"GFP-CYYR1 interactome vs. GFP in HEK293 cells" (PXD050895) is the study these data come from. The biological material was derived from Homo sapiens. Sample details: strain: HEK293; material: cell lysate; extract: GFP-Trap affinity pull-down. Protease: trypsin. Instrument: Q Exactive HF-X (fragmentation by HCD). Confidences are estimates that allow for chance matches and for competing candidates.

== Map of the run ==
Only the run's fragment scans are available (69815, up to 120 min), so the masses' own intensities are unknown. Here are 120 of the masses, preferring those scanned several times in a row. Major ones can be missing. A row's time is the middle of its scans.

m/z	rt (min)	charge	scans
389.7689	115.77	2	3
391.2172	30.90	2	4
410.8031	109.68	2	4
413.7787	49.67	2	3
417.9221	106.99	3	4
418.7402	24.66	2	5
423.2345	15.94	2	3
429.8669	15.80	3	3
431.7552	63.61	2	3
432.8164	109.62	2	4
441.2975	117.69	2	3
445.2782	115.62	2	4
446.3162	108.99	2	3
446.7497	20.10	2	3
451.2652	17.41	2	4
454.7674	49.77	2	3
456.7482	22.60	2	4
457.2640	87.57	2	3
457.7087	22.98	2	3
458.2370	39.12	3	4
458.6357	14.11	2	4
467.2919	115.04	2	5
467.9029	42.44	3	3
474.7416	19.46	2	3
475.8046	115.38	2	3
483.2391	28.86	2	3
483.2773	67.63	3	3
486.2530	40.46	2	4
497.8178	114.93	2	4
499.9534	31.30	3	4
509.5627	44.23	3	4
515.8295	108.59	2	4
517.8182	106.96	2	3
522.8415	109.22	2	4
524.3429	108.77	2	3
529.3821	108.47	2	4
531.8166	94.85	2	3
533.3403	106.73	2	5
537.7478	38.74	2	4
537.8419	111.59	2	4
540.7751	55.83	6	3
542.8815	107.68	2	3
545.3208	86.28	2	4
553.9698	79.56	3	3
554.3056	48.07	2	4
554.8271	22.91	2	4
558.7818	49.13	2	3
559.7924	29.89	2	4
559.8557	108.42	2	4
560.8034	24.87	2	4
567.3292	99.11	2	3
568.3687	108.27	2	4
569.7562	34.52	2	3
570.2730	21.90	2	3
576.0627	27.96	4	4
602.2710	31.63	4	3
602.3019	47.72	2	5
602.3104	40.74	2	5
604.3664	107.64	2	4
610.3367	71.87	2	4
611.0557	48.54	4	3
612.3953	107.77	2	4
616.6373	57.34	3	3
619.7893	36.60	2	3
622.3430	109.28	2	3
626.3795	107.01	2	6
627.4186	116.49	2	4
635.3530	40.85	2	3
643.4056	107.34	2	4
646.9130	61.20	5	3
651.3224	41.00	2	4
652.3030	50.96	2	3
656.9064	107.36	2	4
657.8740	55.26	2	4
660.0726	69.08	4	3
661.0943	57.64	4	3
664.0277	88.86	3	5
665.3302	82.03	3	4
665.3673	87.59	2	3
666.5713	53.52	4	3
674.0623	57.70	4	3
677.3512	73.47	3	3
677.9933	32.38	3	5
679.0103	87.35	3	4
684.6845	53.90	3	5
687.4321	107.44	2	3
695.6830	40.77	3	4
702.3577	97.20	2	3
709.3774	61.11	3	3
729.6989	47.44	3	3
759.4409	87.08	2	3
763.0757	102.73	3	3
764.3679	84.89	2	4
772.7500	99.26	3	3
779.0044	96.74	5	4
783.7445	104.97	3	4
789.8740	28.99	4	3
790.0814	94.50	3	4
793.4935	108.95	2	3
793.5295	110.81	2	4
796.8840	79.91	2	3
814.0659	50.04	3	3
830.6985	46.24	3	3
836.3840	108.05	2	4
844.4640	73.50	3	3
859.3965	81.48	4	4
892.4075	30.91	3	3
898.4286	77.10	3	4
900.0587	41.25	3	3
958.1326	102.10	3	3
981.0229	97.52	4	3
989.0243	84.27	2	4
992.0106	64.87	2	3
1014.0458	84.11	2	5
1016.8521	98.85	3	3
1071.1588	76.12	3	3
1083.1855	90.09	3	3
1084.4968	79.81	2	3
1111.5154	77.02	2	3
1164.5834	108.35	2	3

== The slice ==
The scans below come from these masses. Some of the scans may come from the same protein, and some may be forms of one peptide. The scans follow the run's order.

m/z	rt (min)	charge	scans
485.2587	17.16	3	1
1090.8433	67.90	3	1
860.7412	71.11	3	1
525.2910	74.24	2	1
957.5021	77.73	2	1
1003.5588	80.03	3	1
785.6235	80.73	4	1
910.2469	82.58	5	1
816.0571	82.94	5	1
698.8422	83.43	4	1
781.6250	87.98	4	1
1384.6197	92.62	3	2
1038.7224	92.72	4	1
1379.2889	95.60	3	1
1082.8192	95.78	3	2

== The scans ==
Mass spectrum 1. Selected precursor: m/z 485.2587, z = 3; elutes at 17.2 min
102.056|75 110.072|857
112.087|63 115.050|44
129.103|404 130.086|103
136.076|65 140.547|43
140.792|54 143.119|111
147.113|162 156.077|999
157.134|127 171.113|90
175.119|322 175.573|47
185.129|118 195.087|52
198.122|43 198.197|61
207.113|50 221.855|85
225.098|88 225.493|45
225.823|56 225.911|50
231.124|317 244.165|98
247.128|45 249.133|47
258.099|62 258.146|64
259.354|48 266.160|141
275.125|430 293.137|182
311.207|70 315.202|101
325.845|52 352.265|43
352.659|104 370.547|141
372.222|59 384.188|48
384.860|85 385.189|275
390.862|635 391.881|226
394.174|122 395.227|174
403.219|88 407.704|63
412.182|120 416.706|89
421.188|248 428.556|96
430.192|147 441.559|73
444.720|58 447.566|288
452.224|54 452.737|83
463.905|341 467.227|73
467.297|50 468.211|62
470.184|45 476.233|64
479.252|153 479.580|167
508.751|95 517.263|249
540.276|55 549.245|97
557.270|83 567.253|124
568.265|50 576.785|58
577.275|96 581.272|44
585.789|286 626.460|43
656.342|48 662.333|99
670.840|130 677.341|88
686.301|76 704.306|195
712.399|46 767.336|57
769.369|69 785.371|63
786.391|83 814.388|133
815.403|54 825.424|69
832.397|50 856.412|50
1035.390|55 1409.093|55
Fragment assignments:
102.056  imm(E)
110.072  imm(H)
112.087  imm(R-NH3)
143.119  a2
171.113  b2
175.119  y1
244.165  y3++
390.862  y9+++
395.227  y6++
428.556  y10+++
447.566  y11+++
452.737  y7++
479.252  prec-H2O+++
479.580  prec-NH3+++
508.751  y8-NH3++
517.263  y8++
576.785  y9-H2O++
577.275  y9-NH3++
585.789  y9++
662.333  y11-NH3++
670.840  y11++
Call: LGIHEDSTNRRR
Conf.: 99%
Source protein: Heat shock protein HSP 90-beta (HSP90AB1, P08238)

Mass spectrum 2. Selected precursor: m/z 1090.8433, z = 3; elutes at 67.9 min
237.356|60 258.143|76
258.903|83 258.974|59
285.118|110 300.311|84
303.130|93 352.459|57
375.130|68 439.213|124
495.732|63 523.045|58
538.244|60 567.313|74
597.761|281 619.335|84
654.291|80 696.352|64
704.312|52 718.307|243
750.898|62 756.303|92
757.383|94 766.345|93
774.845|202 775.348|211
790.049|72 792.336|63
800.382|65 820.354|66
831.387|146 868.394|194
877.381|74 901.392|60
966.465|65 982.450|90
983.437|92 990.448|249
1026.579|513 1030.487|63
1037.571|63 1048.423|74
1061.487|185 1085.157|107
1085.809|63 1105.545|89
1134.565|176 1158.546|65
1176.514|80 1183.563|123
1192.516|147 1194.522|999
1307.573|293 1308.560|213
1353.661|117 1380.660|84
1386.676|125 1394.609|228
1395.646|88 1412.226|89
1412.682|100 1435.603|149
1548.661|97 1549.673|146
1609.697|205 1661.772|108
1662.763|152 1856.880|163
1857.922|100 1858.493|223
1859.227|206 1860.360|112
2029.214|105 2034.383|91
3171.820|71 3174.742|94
Fragment assignments:
258.143  y2-H2O
375.130  int MDQ
439.213  y3
495.732  b8++
567.313  y4
597.761  y10++
654.291  b11++
696.352  y5
718.307  b12++
766.345  b13-NH3++
774.845  b13++
775.348  b13++ isotope
820.354  b6
831.387  b14++
868.394  y7
877.381  b7
982.450  b17++
983.437  y8
990.448  b8
1030.487  b18-NH3++
1061.487  b9
1085.157  prec-NH3+++
1176.514  y10-H2O
1192.516  b10
1194.522  y10
1307.573  b11
1394.609  y12
1435.603  b12
1609.697  y14
1661.772  b14
1662.763  b14 isotope
Call: DYQQREGIAMDQLLSQSLPNDGDEKYEK
Conf.: 99%
Source protein: Programmed cell death protein 2-like (PDCD2L, Q9BRP1)

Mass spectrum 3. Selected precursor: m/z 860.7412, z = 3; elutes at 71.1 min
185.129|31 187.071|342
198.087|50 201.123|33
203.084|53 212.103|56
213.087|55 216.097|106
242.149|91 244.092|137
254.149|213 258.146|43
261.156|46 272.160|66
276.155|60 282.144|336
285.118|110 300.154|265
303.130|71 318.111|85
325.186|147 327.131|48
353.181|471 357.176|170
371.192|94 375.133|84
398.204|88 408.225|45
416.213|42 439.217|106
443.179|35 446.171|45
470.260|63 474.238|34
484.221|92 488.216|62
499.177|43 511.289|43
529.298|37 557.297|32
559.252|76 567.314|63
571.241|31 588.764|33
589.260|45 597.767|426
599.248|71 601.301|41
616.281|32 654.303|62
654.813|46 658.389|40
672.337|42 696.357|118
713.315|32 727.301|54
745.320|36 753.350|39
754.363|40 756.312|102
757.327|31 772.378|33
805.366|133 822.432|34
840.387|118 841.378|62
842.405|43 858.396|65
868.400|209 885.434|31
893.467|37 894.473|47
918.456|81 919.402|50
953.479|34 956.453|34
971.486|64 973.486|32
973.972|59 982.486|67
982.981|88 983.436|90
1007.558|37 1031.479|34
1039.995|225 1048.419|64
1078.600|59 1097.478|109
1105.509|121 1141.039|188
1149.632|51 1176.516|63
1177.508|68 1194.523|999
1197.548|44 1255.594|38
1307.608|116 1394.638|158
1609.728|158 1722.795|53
Relative to scan 2, this peptide measures about 690.31 Da lighter. The peaks in common include that scan's y4, y5, y7, y8, y10, y10++, y12 and y14. Shifted by that mass: scan 2's b7 to 187.071 (b2 here), b14 to 971.486 (b9 here).
Fragment assignments:
185.129  int IA
187.071  b2
198.087  int SQ-H2O
201.123  int LS
203.084  int AM
212.103  int PN
216.097  int SQ
242.149  int QL
244.092  int DQ
258.146  y2-H2O
272.160  a3
276.155  y2
282.144  b3-H2O
285.118  int SQS-H2O
300.154  b3
303.130  int SQS
318.111  int AMD
325.186  int LPN
327.131  int PND
353.181  b4-H2O
357.176  int DQL
371.192  b4
375.133  int MDQ
416.213  int LSQS
439.217  y3
446.171  int AMDQ
470.260  int DQLL
484.221  b5-H2O
488.216  int MDQL
499.177  int PNDGD
567.314  y4
588.764  y10-H2O++
589.260  y10-NH3++
597.767  y10++
599.248  b6-H2O
654.303  y11++
696.357  y5
727.301  b7-H2O
745.320  b7
753.350  y13-NH3++
805.366  y14++
840.387  b8-H2O
841.378  b8-NH3
858.396  b8
868.400  y7
918.456  y16++
953.479  b9-H2O
971.486  b9
973.486  y17-H2O++
973.972  y17-NH3++
982.486  y17++
982.981  y17++ isotope
983.436  y8
1031.479  y18-NH3++
1039.995  y18++
1097.478  y9
1105.509  y19++
1141.039  y20++
1176.516  y10-H2O
1177.508  y10-NH3
1194.523  y10
1255.594  b12-H2O
1307.608  y11
1394.638  y12
1609.728  y14
1722.795  y15
Call: EGIAMDQLLSQSLPNDGDEKYEK
Conf.: 99%
Source protein: Programmed cell death protein 2-like (PDCD2L, Q9BRP1)

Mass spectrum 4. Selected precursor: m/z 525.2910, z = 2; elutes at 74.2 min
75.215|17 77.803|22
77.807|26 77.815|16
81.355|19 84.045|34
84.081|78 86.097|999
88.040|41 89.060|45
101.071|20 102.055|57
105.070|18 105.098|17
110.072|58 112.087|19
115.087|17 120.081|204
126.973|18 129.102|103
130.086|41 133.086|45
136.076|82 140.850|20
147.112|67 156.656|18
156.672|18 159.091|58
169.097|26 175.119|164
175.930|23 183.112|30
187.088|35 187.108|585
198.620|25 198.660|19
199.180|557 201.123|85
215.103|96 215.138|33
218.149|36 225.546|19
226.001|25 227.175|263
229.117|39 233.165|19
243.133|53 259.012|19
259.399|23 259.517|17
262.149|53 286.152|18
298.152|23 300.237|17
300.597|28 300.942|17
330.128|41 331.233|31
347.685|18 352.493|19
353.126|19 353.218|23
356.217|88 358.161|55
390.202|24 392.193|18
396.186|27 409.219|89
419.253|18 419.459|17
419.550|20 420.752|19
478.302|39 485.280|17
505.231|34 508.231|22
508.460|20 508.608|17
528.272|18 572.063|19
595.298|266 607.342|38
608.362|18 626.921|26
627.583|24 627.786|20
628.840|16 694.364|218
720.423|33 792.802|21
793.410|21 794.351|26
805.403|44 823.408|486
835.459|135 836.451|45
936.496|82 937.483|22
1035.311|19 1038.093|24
Fragment assignments:
84.045  imm(E-H2O)
86.097  imm(L/I)
102.055  imm(E)
112.087  imm(R-NH3)
120.081  imm(F)
159.091  imm(W)
175.119  y1
199.180  a2
201.123  int EV-CO
215.138  int LE-CO
227.175  b2
229.117  int EV
243.133  int LE
262.149  y2
286.152  int VW
298.152  y4++
347.685  y5++
356.217  b3
392.193  y3-NH3
409.219  y3
595.298  y4
694.364  y5
805.403  y6-H2O
823.408  y6
936.496  y7
Call: LLEVWFSR
Conf.: 99%
Source protein: S-adenosylmethionine decarboxylase proenzyme (AMD1, P17707)

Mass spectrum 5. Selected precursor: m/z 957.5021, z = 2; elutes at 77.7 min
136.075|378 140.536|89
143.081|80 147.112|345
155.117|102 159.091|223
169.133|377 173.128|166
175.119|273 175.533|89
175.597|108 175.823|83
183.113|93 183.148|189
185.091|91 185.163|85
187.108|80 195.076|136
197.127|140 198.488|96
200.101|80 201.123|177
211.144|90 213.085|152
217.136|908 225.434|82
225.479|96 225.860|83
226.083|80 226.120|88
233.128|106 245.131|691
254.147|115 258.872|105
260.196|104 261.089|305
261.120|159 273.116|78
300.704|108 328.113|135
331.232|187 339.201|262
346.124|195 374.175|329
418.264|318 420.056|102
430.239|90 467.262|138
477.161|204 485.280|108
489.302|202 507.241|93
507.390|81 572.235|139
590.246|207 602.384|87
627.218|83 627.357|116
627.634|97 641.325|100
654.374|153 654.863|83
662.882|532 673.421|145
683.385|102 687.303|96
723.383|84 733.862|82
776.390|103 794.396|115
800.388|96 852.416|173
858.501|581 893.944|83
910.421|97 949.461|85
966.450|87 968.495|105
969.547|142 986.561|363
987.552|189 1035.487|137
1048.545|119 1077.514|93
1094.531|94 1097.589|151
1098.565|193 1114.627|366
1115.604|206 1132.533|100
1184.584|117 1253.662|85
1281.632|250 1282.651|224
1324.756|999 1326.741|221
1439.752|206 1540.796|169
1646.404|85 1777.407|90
Fragment assignments:
147.112  y1
183.148  int PL-CO
185.091  int DP-CO
200.101  int QA
211.144  int PL
213.085  int DP
217.136  a2
245.131  b2
260.196  y2
261.089  int ME
328.113  int ETD-H2O
331.232  y3
339.201  int PLQ
346.124  int ETD
374.175  b3
418.264  y4
467.262  int PLQQ
477.161  int METD
489.302  y5
572.235  b5-H2O
590.246  b5
602.384  y6
654.374  y13-NH3++
662.882  y13++
673.421  y7
687.303  b6
800.388  b7
858.501  y9
910.421  b8-H2O
986.561  y10
1097.589  y11-NH3
1114.627  y11
1324.756  y13
Call: IMETDPLQQGQALASALK
Conf.: 99%
Source protein: Guanine nucleotide-binding protein-like 3-like protein (GNL3L, Q9NVN8)

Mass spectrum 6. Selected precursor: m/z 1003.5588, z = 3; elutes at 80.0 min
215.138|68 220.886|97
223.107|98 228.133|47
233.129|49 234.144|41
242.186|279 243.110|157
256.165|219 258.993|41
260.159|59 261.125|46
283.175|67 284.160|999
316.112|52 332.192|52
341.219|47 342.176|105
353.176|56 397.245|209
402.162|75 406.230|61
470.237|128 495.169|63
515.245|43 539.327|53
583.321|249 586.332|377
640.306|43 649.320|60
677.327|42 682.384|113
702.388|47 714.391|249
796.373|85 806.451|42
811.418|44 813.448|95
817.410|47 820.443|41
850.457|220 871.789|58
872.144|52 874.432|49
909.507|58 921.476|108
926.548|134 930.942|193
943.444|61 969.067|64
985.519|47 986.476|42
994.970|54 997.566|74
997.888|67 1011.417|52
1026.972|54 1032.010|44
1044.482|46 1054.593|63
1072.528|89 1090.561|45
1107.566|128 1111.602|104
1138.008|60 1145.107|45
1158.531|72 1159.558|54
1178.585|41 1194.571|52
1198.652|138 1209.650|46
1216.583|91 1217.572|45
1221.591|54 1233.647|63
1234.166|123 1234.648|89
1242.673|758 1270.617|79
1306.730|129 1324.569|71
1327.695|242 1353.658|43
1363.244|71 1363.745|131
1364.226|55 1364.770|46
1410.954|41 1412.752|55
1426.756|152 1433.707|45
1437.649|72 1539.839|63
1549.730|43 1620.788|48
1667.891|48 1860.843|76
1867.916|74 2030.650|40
Fragment assignments:
234.144  y2
256.165  a3
284.160  b3
397.245  b4
406.230  y4
677.327  y14++
817.410  y8
874.432  y9
969.067  b19++
997.566  prec-H2O+++
997.888  prec-NH3+++
1072.528  y11
1159.558  y12
1216.583  y13
1233.647  y25-H2O++
1234.166  y25-NH3++
1242.673  y25++
1306.730  y26++
1353.658  y14
1363.244  y27++
1363.745  y27++ isotope
1620.788  y17
Call: [Acetyl]-AAVLKPVLLGLRDAPVHGSPTGPGAWTASK
Conf.: 90%
Source protein: Programmed cell death protein 2-like (PDCD2L, Q9BRP1)

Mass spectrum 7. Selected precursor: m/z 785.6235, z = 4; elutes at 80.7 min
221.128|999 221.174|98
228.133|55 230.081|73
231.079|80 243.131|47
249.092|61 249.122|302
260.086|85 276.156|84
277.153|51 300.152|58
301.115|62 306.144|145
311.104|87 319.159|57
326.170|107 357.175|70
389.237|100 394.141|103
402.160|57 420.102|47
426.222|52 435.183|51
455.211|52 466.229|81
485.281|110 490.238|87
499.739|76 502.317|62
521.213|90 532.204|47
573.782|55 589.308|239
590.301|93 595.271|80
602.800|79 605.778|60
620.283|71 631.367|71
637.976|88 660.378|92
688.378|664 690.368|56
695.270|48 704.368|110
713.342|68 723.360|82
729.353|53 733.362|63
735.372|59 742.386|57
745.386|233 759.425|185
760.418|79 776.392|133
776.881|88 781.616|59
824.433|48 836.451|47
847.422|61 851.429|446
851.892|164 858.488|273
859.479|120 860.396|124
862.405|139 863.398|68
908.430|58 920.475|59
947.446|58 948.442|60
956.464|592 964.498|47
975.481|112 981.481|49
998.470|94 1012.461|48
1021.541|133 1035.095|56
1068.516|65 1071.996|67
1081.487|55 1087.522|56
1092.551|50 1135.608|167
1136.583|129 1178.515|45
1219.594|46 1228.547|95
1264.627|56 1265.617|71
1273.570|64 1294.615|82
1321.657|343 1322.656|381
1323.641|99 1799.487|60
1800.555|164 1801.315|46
Fragment assignments:
319.159  y3
326.170  int PID
426.222  b7++
455.211  int EPID
466.229  y4
490.238  b4
499.739  b8++
589.308  b5
595.271  y5
605.778  b10-H2O++
637.976  y16+++
660.378  a6
688.378  b6
723.360  y6
729.353  y12++
836.451  y7
851.429  b7
947.446  y16-H2O++
956.464  y16++
964.498  y8
998.470  b8
1012.461  y17-NH3++
1081.487  b9-H2O
1092.551  y9
1228.547  b10
1294.615  y11
Call: RGFEVVYM[Oxidation]TEPIDEYCVQQLKEFDGK
Conf.: 99%
Source protein: Heat shock protein HSP 90-beta (HSP90AB1, P08238)
Probable co-eluting peptide: TFGENYVQELLEK [z=2] - b2 249.122, y2 276.156, b3 306.144, y3 389.237, b4 435.183, y4 502.317, y5 631.367, y6 759.425, y7 858.488, y10 1264.627, y11 1321.657

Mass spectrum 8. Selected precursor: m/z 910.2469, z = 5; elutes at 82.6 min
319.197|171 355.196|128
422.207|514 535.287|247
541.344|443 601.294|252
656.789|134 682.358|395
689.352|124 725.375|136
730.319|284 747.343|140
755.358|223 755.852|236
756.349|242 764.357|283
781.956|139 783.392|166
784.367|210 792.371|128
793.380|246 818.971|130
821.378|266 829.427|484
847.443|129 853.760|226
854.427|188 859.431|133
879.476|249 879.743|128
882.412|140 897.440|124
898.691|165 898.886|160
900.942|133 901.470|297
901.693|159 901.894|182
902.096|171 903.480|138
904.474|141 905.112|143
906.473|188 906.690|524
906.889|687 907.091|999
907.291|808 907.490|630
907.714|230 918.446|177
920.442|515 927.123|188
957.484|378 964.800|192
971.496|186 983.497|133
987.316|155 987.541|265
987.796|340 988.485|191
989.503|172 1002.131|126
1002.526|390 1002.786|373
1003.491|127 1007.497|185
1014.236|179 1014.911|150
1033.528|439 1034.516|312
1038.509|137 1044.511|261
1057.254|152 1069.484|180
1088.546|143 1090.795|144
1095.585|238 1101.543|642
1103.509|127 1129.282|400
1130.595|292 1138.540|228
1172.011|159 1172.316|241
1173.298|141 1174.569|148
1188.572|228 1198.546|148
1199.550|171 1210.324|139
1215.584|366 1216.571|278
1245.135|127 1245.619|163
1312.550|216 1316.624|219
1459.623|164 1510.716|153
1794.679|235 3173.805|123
Fragment assignments: none
Call: not identified

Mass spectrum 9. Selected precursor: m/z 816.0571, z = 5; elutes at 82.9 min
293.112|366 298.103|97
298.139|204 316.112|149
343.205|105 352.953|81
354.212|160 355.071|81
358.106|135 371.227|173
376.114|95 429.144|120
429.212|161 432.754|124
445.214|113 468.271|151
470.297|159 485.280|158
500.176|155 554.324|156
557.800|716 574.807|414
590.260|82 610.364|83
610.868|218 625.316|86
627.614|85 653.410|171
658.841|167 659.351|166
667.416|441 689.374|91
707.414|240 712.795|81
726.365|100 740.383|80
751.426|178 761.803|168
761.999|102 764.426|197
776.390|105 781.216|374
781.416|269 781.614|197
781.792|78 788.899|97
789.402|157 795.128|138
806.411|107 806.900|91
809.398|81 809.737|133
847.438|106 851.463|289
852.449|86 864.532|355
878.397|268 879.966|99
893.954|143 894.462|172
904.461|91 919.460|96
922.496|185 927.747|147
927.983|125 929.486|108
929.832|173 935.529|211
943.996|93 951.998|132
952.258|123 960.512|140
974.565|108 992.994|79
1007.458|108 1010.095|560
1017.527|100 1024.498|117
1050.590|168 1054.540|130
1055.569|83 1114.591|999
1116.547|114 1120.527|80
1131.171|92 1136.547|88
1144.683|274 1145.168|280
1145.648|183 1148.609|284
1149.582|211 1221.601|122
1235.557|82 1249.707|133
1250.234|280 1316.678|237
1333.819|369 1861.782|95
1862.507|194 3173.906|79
Fragment assignments:
298.139  int APE
343.205  y3
354.212  y7++
429.212  int PYPA
432.754  b8++
468.271  b9++
574.807  y12++
610.364  y6
658.841  y14++
707.414  y7
740.383  y15++
751.426  b7
764.426  y8
788.899  y16++
789.402  y16++ isotope
851.463  y9
893.954  y18++
894.462  y18++ isotope
922.496  y10
929.486  y19++
935.529  b9
974.565  b18++
1010.095  b19++
1055.569  y22-NH3++
1144.683  b22++
1145.648  b11
1148.609  y12
1249.707  b24++
1316.678  y14
Call: GQRLPQALAPLPPRLPELAPTAPLPYPAPEASGPPAVAPR at M+2
Conf.: 90%
Source protein: Vacuolar protein sorting-associated protein 37B (VPS37B, Q9H9H4)

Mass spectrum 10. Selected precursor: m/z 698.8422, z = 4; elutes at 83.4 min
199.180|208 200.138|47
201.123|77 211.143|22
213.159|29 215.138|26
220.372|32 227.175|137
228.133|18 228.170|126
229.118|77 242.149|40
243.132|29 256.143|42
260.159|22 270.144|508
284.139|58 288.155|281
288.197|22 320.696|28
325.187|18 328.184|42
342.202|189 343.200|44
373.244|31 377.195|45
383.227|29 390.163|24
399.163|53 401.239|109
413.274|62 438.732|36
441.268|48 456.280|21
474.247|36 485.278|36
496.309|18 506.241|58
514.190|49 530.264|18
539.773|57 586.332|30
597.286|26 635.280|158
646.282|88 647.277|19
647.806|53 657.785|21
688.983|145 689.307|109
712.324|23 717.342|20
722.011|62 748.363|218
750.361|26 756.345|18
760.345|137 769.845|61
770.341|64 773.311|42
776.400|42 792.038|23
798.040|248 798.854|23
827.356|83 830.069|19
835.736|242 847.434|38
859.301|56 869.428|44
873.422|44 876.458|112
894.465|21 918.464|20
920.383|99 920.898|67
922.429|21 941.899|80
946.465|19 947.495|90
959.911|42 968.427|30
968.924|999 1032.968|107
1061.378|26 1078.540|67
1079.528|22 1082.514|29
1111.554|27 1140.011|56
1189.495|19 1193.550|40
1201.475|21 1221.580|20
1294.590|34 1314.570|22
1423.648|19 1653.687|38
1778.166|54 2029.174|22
Fragment assignments:
199.180  int IL-CO
200.138  int AK
201.123  int SI
215.138  int LE-CO
227.175  int IL
228.170  int VK
229.118  int LD
243.132  int LE
256.143  int PW-CO
260.159  a3
270.144  b3-H2O
284.139  int PW
288.155  b3
328.184  int LDV
342.202  int LLD
373.244  a4
377.195  y3
383.227  b4-H2O
399.163  int PWD
401.239  b4
438.732  y7++
441.268  int LLDV
456.280  int LDVK
474.247  y8++
496.309  b5-H2O
506.241  y4
514.190  int PWDD
539.773  y9++
597.286  y10++
635.280  y5
646.282  y16+++
647.806  y11++
688.983  y17+++
712.324  y12++
722.011  y18+++
748.363  y6
760.345  y19+++
769.845  y13++
770.341  y13++ isotope
798.040  y20+++
827.356  y14++
835.736  y21+++
873.422  b23+++
876.458  y7
920.383  y15++
947.495  y8
959.911  y16-H2O++
968.924  y16++
1032.968  y17++
1078.540  y9
1079.528  b19++
1082.514  y18++
1140.011  y19++
1193.550  y10
1294.590  y11
1423.648  y12
1653.687  y14
Call: SSILLDVKPWDDETDMAKLEECVR
Conf.: 99%
Source protein: Elongation factor 1-beta (EEF1B2, P24534)

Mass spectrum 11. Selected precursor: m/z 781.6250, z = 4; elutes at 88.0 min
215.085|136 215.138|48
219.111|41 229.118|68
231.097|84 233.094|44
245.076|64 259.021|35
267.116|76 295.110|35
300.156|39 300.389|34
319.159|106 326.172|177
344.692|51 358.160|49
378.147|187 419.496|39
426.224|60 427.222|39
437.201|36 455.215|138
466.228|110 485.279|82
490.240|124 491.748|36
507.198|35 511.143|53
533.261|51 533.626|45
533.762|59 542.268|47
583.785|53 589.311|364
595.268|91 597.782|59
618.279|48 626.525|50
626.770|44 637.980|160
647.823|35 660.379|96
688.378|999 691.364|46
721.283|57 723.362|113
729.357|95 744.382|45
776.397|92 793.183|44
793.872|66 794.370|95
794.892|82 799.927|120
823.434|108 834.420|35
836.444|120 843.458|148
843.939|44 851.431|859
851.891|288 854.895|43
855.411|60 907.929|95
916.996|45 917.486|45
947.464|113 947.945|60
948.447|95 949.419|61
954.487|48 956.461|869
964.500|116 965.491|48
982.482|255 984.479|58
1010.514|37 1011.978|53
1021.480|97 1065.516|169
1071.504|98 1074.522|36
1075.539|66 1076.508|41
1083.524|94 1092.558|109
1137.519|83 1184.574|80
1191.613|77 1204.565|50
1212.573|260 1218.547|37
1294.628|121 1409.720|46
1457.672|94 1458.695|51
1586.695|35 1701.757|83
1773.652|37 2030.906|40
Compared with scan 7, this peptide measures about 15.99 Da lighter. Shared peaks include that scan's y6, y7, y8, y9, y11, y12++, y16++ and y16+++. Moved by the same mass, divided by the ion's charge: scan 7's b8 to 982.482, b8++ to 491.748, b10 to 1212.573.
Fragment assignments:
215.085  int MT-H2O
229.118  int EV
231.097  int TE
233.094  int MT
245.076  int DE
267.116  int YM-CO
295.110  int YM
319.159  y3
326.172  int PID
344.692  b6++
358.160  int IDE
426.224  b7++
455.215  int EPID
466.228  y4
490.240  b4
491.748  b8++
533.261  b9-H2O++
533.762  b9-NH3++
542.268  b9++
589.311  b5
595.268  y5
597.782  b10-H2O++
637.980  y16+++
647.823  y11++
660.379  a6
688.378  b6
721.283  int PIDEYC
723.362  y6
729.357  y12++
793.872  y13++
794.370  y13++ isotope
834.420  b7-NH3
836.444  y7
851.431  b7
907.929  y15++
947.464  y16-H2O++
947.945  y16-NH3++
948.447  y16-NH3++ isotope
954.487  a8
956.461  y16++
964.500  y8
982.482  b8
1011.978  y17-H2O++
1065.516  b9-H2O
1071.504  y18++
1075.539  y9-NH3
1083.524  b9
1092.558  y9
1184.574  a10
1212.573  b10
1218.547  y20++
1294.628  y11
1701.757  y14
Call: RGFEVVYMTEPIDEYCVQQLKEFDGK
Conf.: 99%
Source protein: Heat shock protein HSP 90-beta (HSP90AB1, P08238)

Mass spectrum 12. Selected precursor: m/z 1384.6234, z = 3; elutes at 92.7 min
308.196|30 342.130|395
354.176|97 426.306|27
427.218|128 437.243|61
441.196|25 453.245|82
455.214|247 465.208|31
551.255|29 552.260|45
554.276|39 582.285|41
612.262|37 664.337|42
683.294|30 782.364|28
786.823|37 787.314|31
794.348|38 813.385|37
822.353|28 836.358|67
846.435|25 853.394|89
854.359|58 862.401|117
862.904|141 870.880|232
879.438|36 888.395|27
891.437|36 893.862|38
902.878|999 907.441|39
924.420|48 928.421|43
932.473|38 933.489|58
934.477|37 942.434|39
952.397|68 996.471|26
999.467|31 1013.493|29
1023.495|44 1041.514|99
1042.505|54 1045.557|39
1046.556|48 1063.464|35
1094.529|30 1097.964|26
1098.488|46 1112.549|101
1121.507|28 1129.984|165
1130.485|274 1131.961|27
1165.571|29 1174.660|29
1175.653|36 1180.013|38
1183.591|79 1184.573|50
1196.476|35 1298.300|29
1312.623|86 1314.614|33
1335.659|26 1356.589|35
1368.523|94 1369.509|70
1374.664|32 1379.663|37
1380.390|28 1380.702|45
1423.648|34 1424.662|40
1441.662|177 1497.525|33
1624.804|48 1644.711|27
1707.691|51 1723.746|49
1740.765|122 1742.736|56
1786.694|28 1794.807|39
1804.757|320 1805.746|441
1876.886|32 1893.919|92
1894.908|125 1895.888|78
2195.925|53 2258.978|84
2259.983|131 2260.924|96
Fragment assignments:
308.196  int IPP
342.130  int PDE
354.176  int PNAA
437.243  int EIPP
441.196  y7++
453.245  int PNAAV
455.214  int PDEI
794.348  y6
813.385  b8
822.353  y15-CH4SO++
854.359  y15++
870.880  y16-CH4SO++
893.862  y16-H2O++
902.878  y16++
924.420  b9-H2O
942.434  b9
952.397  y8
1023.495  b10-H2O
1041.514  b10
1094.529  b11-H2O
1112.549  b11
1129.984  y20++
1130.485  y20++ isotope
1165.571  b12-H2O
1183.591  b12
1196.476  y10
1312.623  b13
1368.523  y12
1423.648  b14-H2O
1424.662  b14-H2O isotope
1441.662  b14
1707.691  y15
1740.765  y16-CH4SO
1794.807  b18
1804.757  y16
1805.746  y16 isotope
1876.886  b19-NH3
1893.919  b19
1894.908  b19 isotope
1895.888  b36++
2258.978  y20
2259.983  y20 isotope
Call: LGLGIDEDEVAAEEPNAAVPDEIPPLEGDEDASRM[Oxidation]EEVD
Conf.: 90%
Source protein: Heat shock protein HSP 90-beta (HSP90AB1, P08238)

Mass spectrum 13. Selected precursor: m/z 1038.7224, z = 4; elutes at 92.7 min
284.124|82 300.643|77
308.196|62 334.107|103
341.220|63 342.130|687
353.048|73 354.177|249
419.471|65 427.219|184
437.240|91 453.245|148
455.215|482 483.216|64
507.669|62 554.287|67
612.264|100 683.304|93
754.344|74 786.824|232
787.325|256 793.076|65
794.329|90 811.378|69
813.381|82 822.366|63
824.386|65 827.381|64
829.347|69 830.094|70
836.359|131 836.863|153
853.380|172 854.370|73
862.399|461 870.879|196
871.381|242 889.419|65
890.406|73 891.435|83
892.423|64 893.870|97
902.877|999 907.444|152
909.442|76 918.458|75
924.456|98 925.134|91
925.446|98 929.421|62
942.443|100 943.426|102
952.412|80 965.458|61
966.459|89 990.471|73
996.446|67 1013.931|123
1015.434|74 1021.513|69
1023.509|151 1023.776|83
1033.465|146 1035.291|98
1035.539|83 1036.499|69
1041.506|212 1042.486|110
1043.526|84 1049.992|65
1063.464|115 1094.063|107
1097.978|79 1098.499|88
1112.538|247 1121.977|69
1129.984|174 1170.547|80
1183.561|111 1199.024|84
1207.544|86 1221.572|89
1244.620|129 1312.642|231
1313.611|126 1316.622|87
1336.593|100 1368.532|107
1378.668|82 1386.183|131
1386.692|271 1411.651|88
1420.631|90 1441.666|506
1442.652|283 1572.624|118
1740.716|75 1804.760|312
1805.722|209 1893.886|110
The same neutral mass as scan 12, in a different charge state and at about the same time. Recurring here: that scan's b14, b19, y8, y12, y15++, y16, y16++ and y20++.
Fragment assignments:
308.196  int IPP
341.220  b4
342.130  int PDE
354.177  int PNAA
437.240  int EIPP
453.245  int PNAAV
455.215  int PDEI
794.329  y6
854.370  y15++
870.879  y16-CH4SO++
871.381  y16-CH4SO++ isotope
893.870  y16-H2O++
902.877  y16++
942.443  b9
952.412  y8
1015.434  y18-NH3++
1023.509  b10-H2O
1041.506  b10
1112.538  b11
1129.984  y20++
1183.561  b12
1312.642  b13
1368.532  y12
1420.631  y26++
1441.666  b14
1804.760  y16
1893.886  b19
Call: LGLGIDEDEVAAEEPNAAVPDEIPPLEGDEDASRM[Oxidation]EEVD
Conf.: 90%
Source protein: Heat shock protein HSP 90-beta (HSP90AB1, P08238)

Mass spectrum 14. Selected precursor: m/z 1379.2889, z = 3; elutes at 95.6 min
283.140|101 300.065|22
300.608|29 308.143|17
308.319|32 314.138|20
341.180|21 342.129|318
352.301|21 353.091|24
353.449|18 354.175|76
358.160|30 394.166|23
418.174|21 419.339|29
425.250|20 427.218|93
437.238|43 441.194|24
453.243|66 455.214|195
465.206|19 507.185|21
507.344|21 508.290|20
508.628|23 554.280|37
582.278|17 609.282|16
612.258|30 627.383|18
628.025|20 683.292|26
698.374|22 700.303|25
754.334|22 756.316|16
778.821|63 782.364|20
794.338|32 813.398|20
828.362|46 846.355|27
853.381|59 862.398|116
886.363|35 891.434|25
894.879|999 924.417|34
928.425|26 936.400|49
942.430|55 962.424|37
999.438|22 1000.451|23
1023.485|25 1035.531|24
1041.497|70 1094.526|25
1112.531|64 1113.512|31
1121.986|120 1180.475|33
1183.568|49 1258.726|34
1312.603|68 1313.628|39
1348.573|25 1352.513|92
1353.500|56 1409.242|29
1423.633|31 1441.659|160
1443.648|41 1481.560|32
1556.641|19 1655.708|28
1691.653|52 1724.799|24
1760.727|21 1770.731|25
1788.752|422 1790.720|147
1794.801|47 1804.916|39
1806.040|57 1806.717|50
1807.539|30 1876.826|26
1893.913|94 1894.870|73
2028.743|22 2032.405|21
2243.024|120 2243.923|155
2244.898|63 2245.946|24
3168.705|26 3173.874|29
Against scan 12, the neutral mass is about 16.00 Da lighter. The peaks in common include that scan's b9, b10, b11, b12, b13, b14, b18 and b19. Shifted by that mass, divided by the ion's charge: that scan's y8 to 936.400, y10 to 1180.475, y12 to 1352.513, y15++ to 846.355, y16 to 1788.752.
Fragment assignments:
283.140  int PNA
342.129  int PDE
354.175  int PNAA
358.160  int IDE
437.238  int EIPP
441.194  int VPDE
453.243  int PNAAV
455.214  int PDEI
609.282  int PPLEGD
698.374  b7
813.398  b8
846.355  y15++
886.363  y16-NH3++
894.879  y16++
924.417  b9-H2O
936.400  y8
942.430  b9
1023.485  b10-H2O
1041.497  b10
1094.526  b11-H2O
1112.531  b11
1121.986  y20++
1180.475  y10
1183.568  b12
1312.603  b13
1352.513  y12
1423.633  b14-H2O
1441.659  b14
1481.560  y13
1770.731  y16-H2O
1788.752  y16
1794.801  b18
1893.913  b19
Call: LGLGIDEDEVAAEEPNAAVPDEIPPLEGDEDASRMEEVD
Conf.: 90%
Source protein: Heat shock protein HSP 90-beta (HSP90AB1, P08238)

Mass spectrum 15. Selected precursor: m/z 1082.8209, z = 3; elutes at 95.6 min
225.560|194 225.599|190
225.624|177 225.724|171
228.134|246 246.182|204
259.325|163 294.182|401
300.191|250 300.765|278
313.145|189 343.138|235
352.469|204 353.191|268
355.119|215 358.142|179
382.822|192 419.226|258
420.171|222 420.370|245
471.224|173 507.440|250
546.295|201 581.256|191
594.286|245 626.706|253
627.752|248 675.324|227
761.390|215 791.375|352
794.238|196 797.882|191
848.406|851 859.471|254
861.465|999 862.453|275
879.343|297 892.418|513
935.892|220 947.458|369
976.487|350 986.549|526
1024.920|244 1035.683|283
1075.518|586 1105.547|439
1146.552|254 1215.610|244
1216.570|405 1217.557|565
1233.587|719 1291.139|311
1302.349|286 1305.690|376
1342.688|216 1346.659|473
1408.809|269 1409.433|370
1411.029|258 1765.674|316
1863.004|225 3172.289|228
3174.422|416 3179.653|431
Fragment assignments:
294.182  y2
358.142  int PME
861.465  y7
976.487  y8
1105.547  y9
1215.610  y10-H2O
1216.570  y10-NH3
1233.587  y10
1346.659  y11
Call: SCWPPNHQTPMEEFCIIQEDPDELLFK
Conf.: 60%
Source protein: Programmed cell death protein 2-like (PDCD2L, Q9BRP1), if the peptide is right

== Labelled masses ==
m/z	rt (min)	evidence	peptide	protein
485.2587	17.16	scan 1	LGIHEDSTNRRR	HSP90AB1
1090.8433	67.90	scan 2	DYQQREGIAMDQLLSQSLPNDGDEKYEK	PDCD2L
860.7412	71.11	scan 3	EGIAMDQLLSQSLPNDGDEKYEK	PDCD2L
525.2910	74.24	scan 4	LLEVWFSR	AMD1
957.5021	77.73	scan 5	IMETDPLQQGQALASALK	GNL3L
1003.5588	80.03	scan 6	[Acetyl]-AAVLKPVLLGLRDAPVHGSPTGPGAWTASK	PDCD2L
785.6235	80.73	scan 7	RGFEVVYM[Oxidation]TEPIDEYCVQQLKEFDGK	HSP90AB1
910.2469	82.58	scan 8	unknown	-
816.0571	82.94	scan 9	GQRLPQALAPLPPRLPELAPTAPLPYPAPEASGPPAVAPR at M+2	VPS37B
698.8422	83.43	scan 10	SSILLDVKPWDDETDMAKLEECVR	EEF1B2
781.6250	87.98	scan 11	RGFEVVYMTEPIDEYCVQQLKEFDGK	HSP90AB1
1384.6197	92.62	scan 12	LGLGIDEDEVAAEEPNAAVPDEIPPLEGDEDASRM[Oxidation]EEVD	HSP90AB1
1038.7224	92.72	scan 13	LGLGIDEDEVAAEEPNAAVPDEIPPLEGDEDASRM[Oxidation]EEVD	HSP90AB1
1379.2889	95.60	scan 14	LGLGIDEDEVAAEEPNAAVPDEIPPLEGDEDASRMEEVD	HSP90AB1
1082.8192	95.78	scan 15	SCWPPNHQTPMEEFCIIQEDPDELLFK (uncertain)	PDCD2L, if the peptide is right

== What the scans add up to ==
- Scans 1, 7, 11, 12, 13 and 14: 3 peptides of Heat shock protein HSP 90-beta (HSP90AB1, P08238). These scans cover residues 439-450, 506-531 and 686-724 of its 724 residues.
- Scans 2, 3 and 6: 3 peptides of Programmed cell death protein 2-like (PDCD2L, Q9BRP1). These scans cover residues 2-31 and 213-240 of its 358 residues. Scan 15 may belong here too.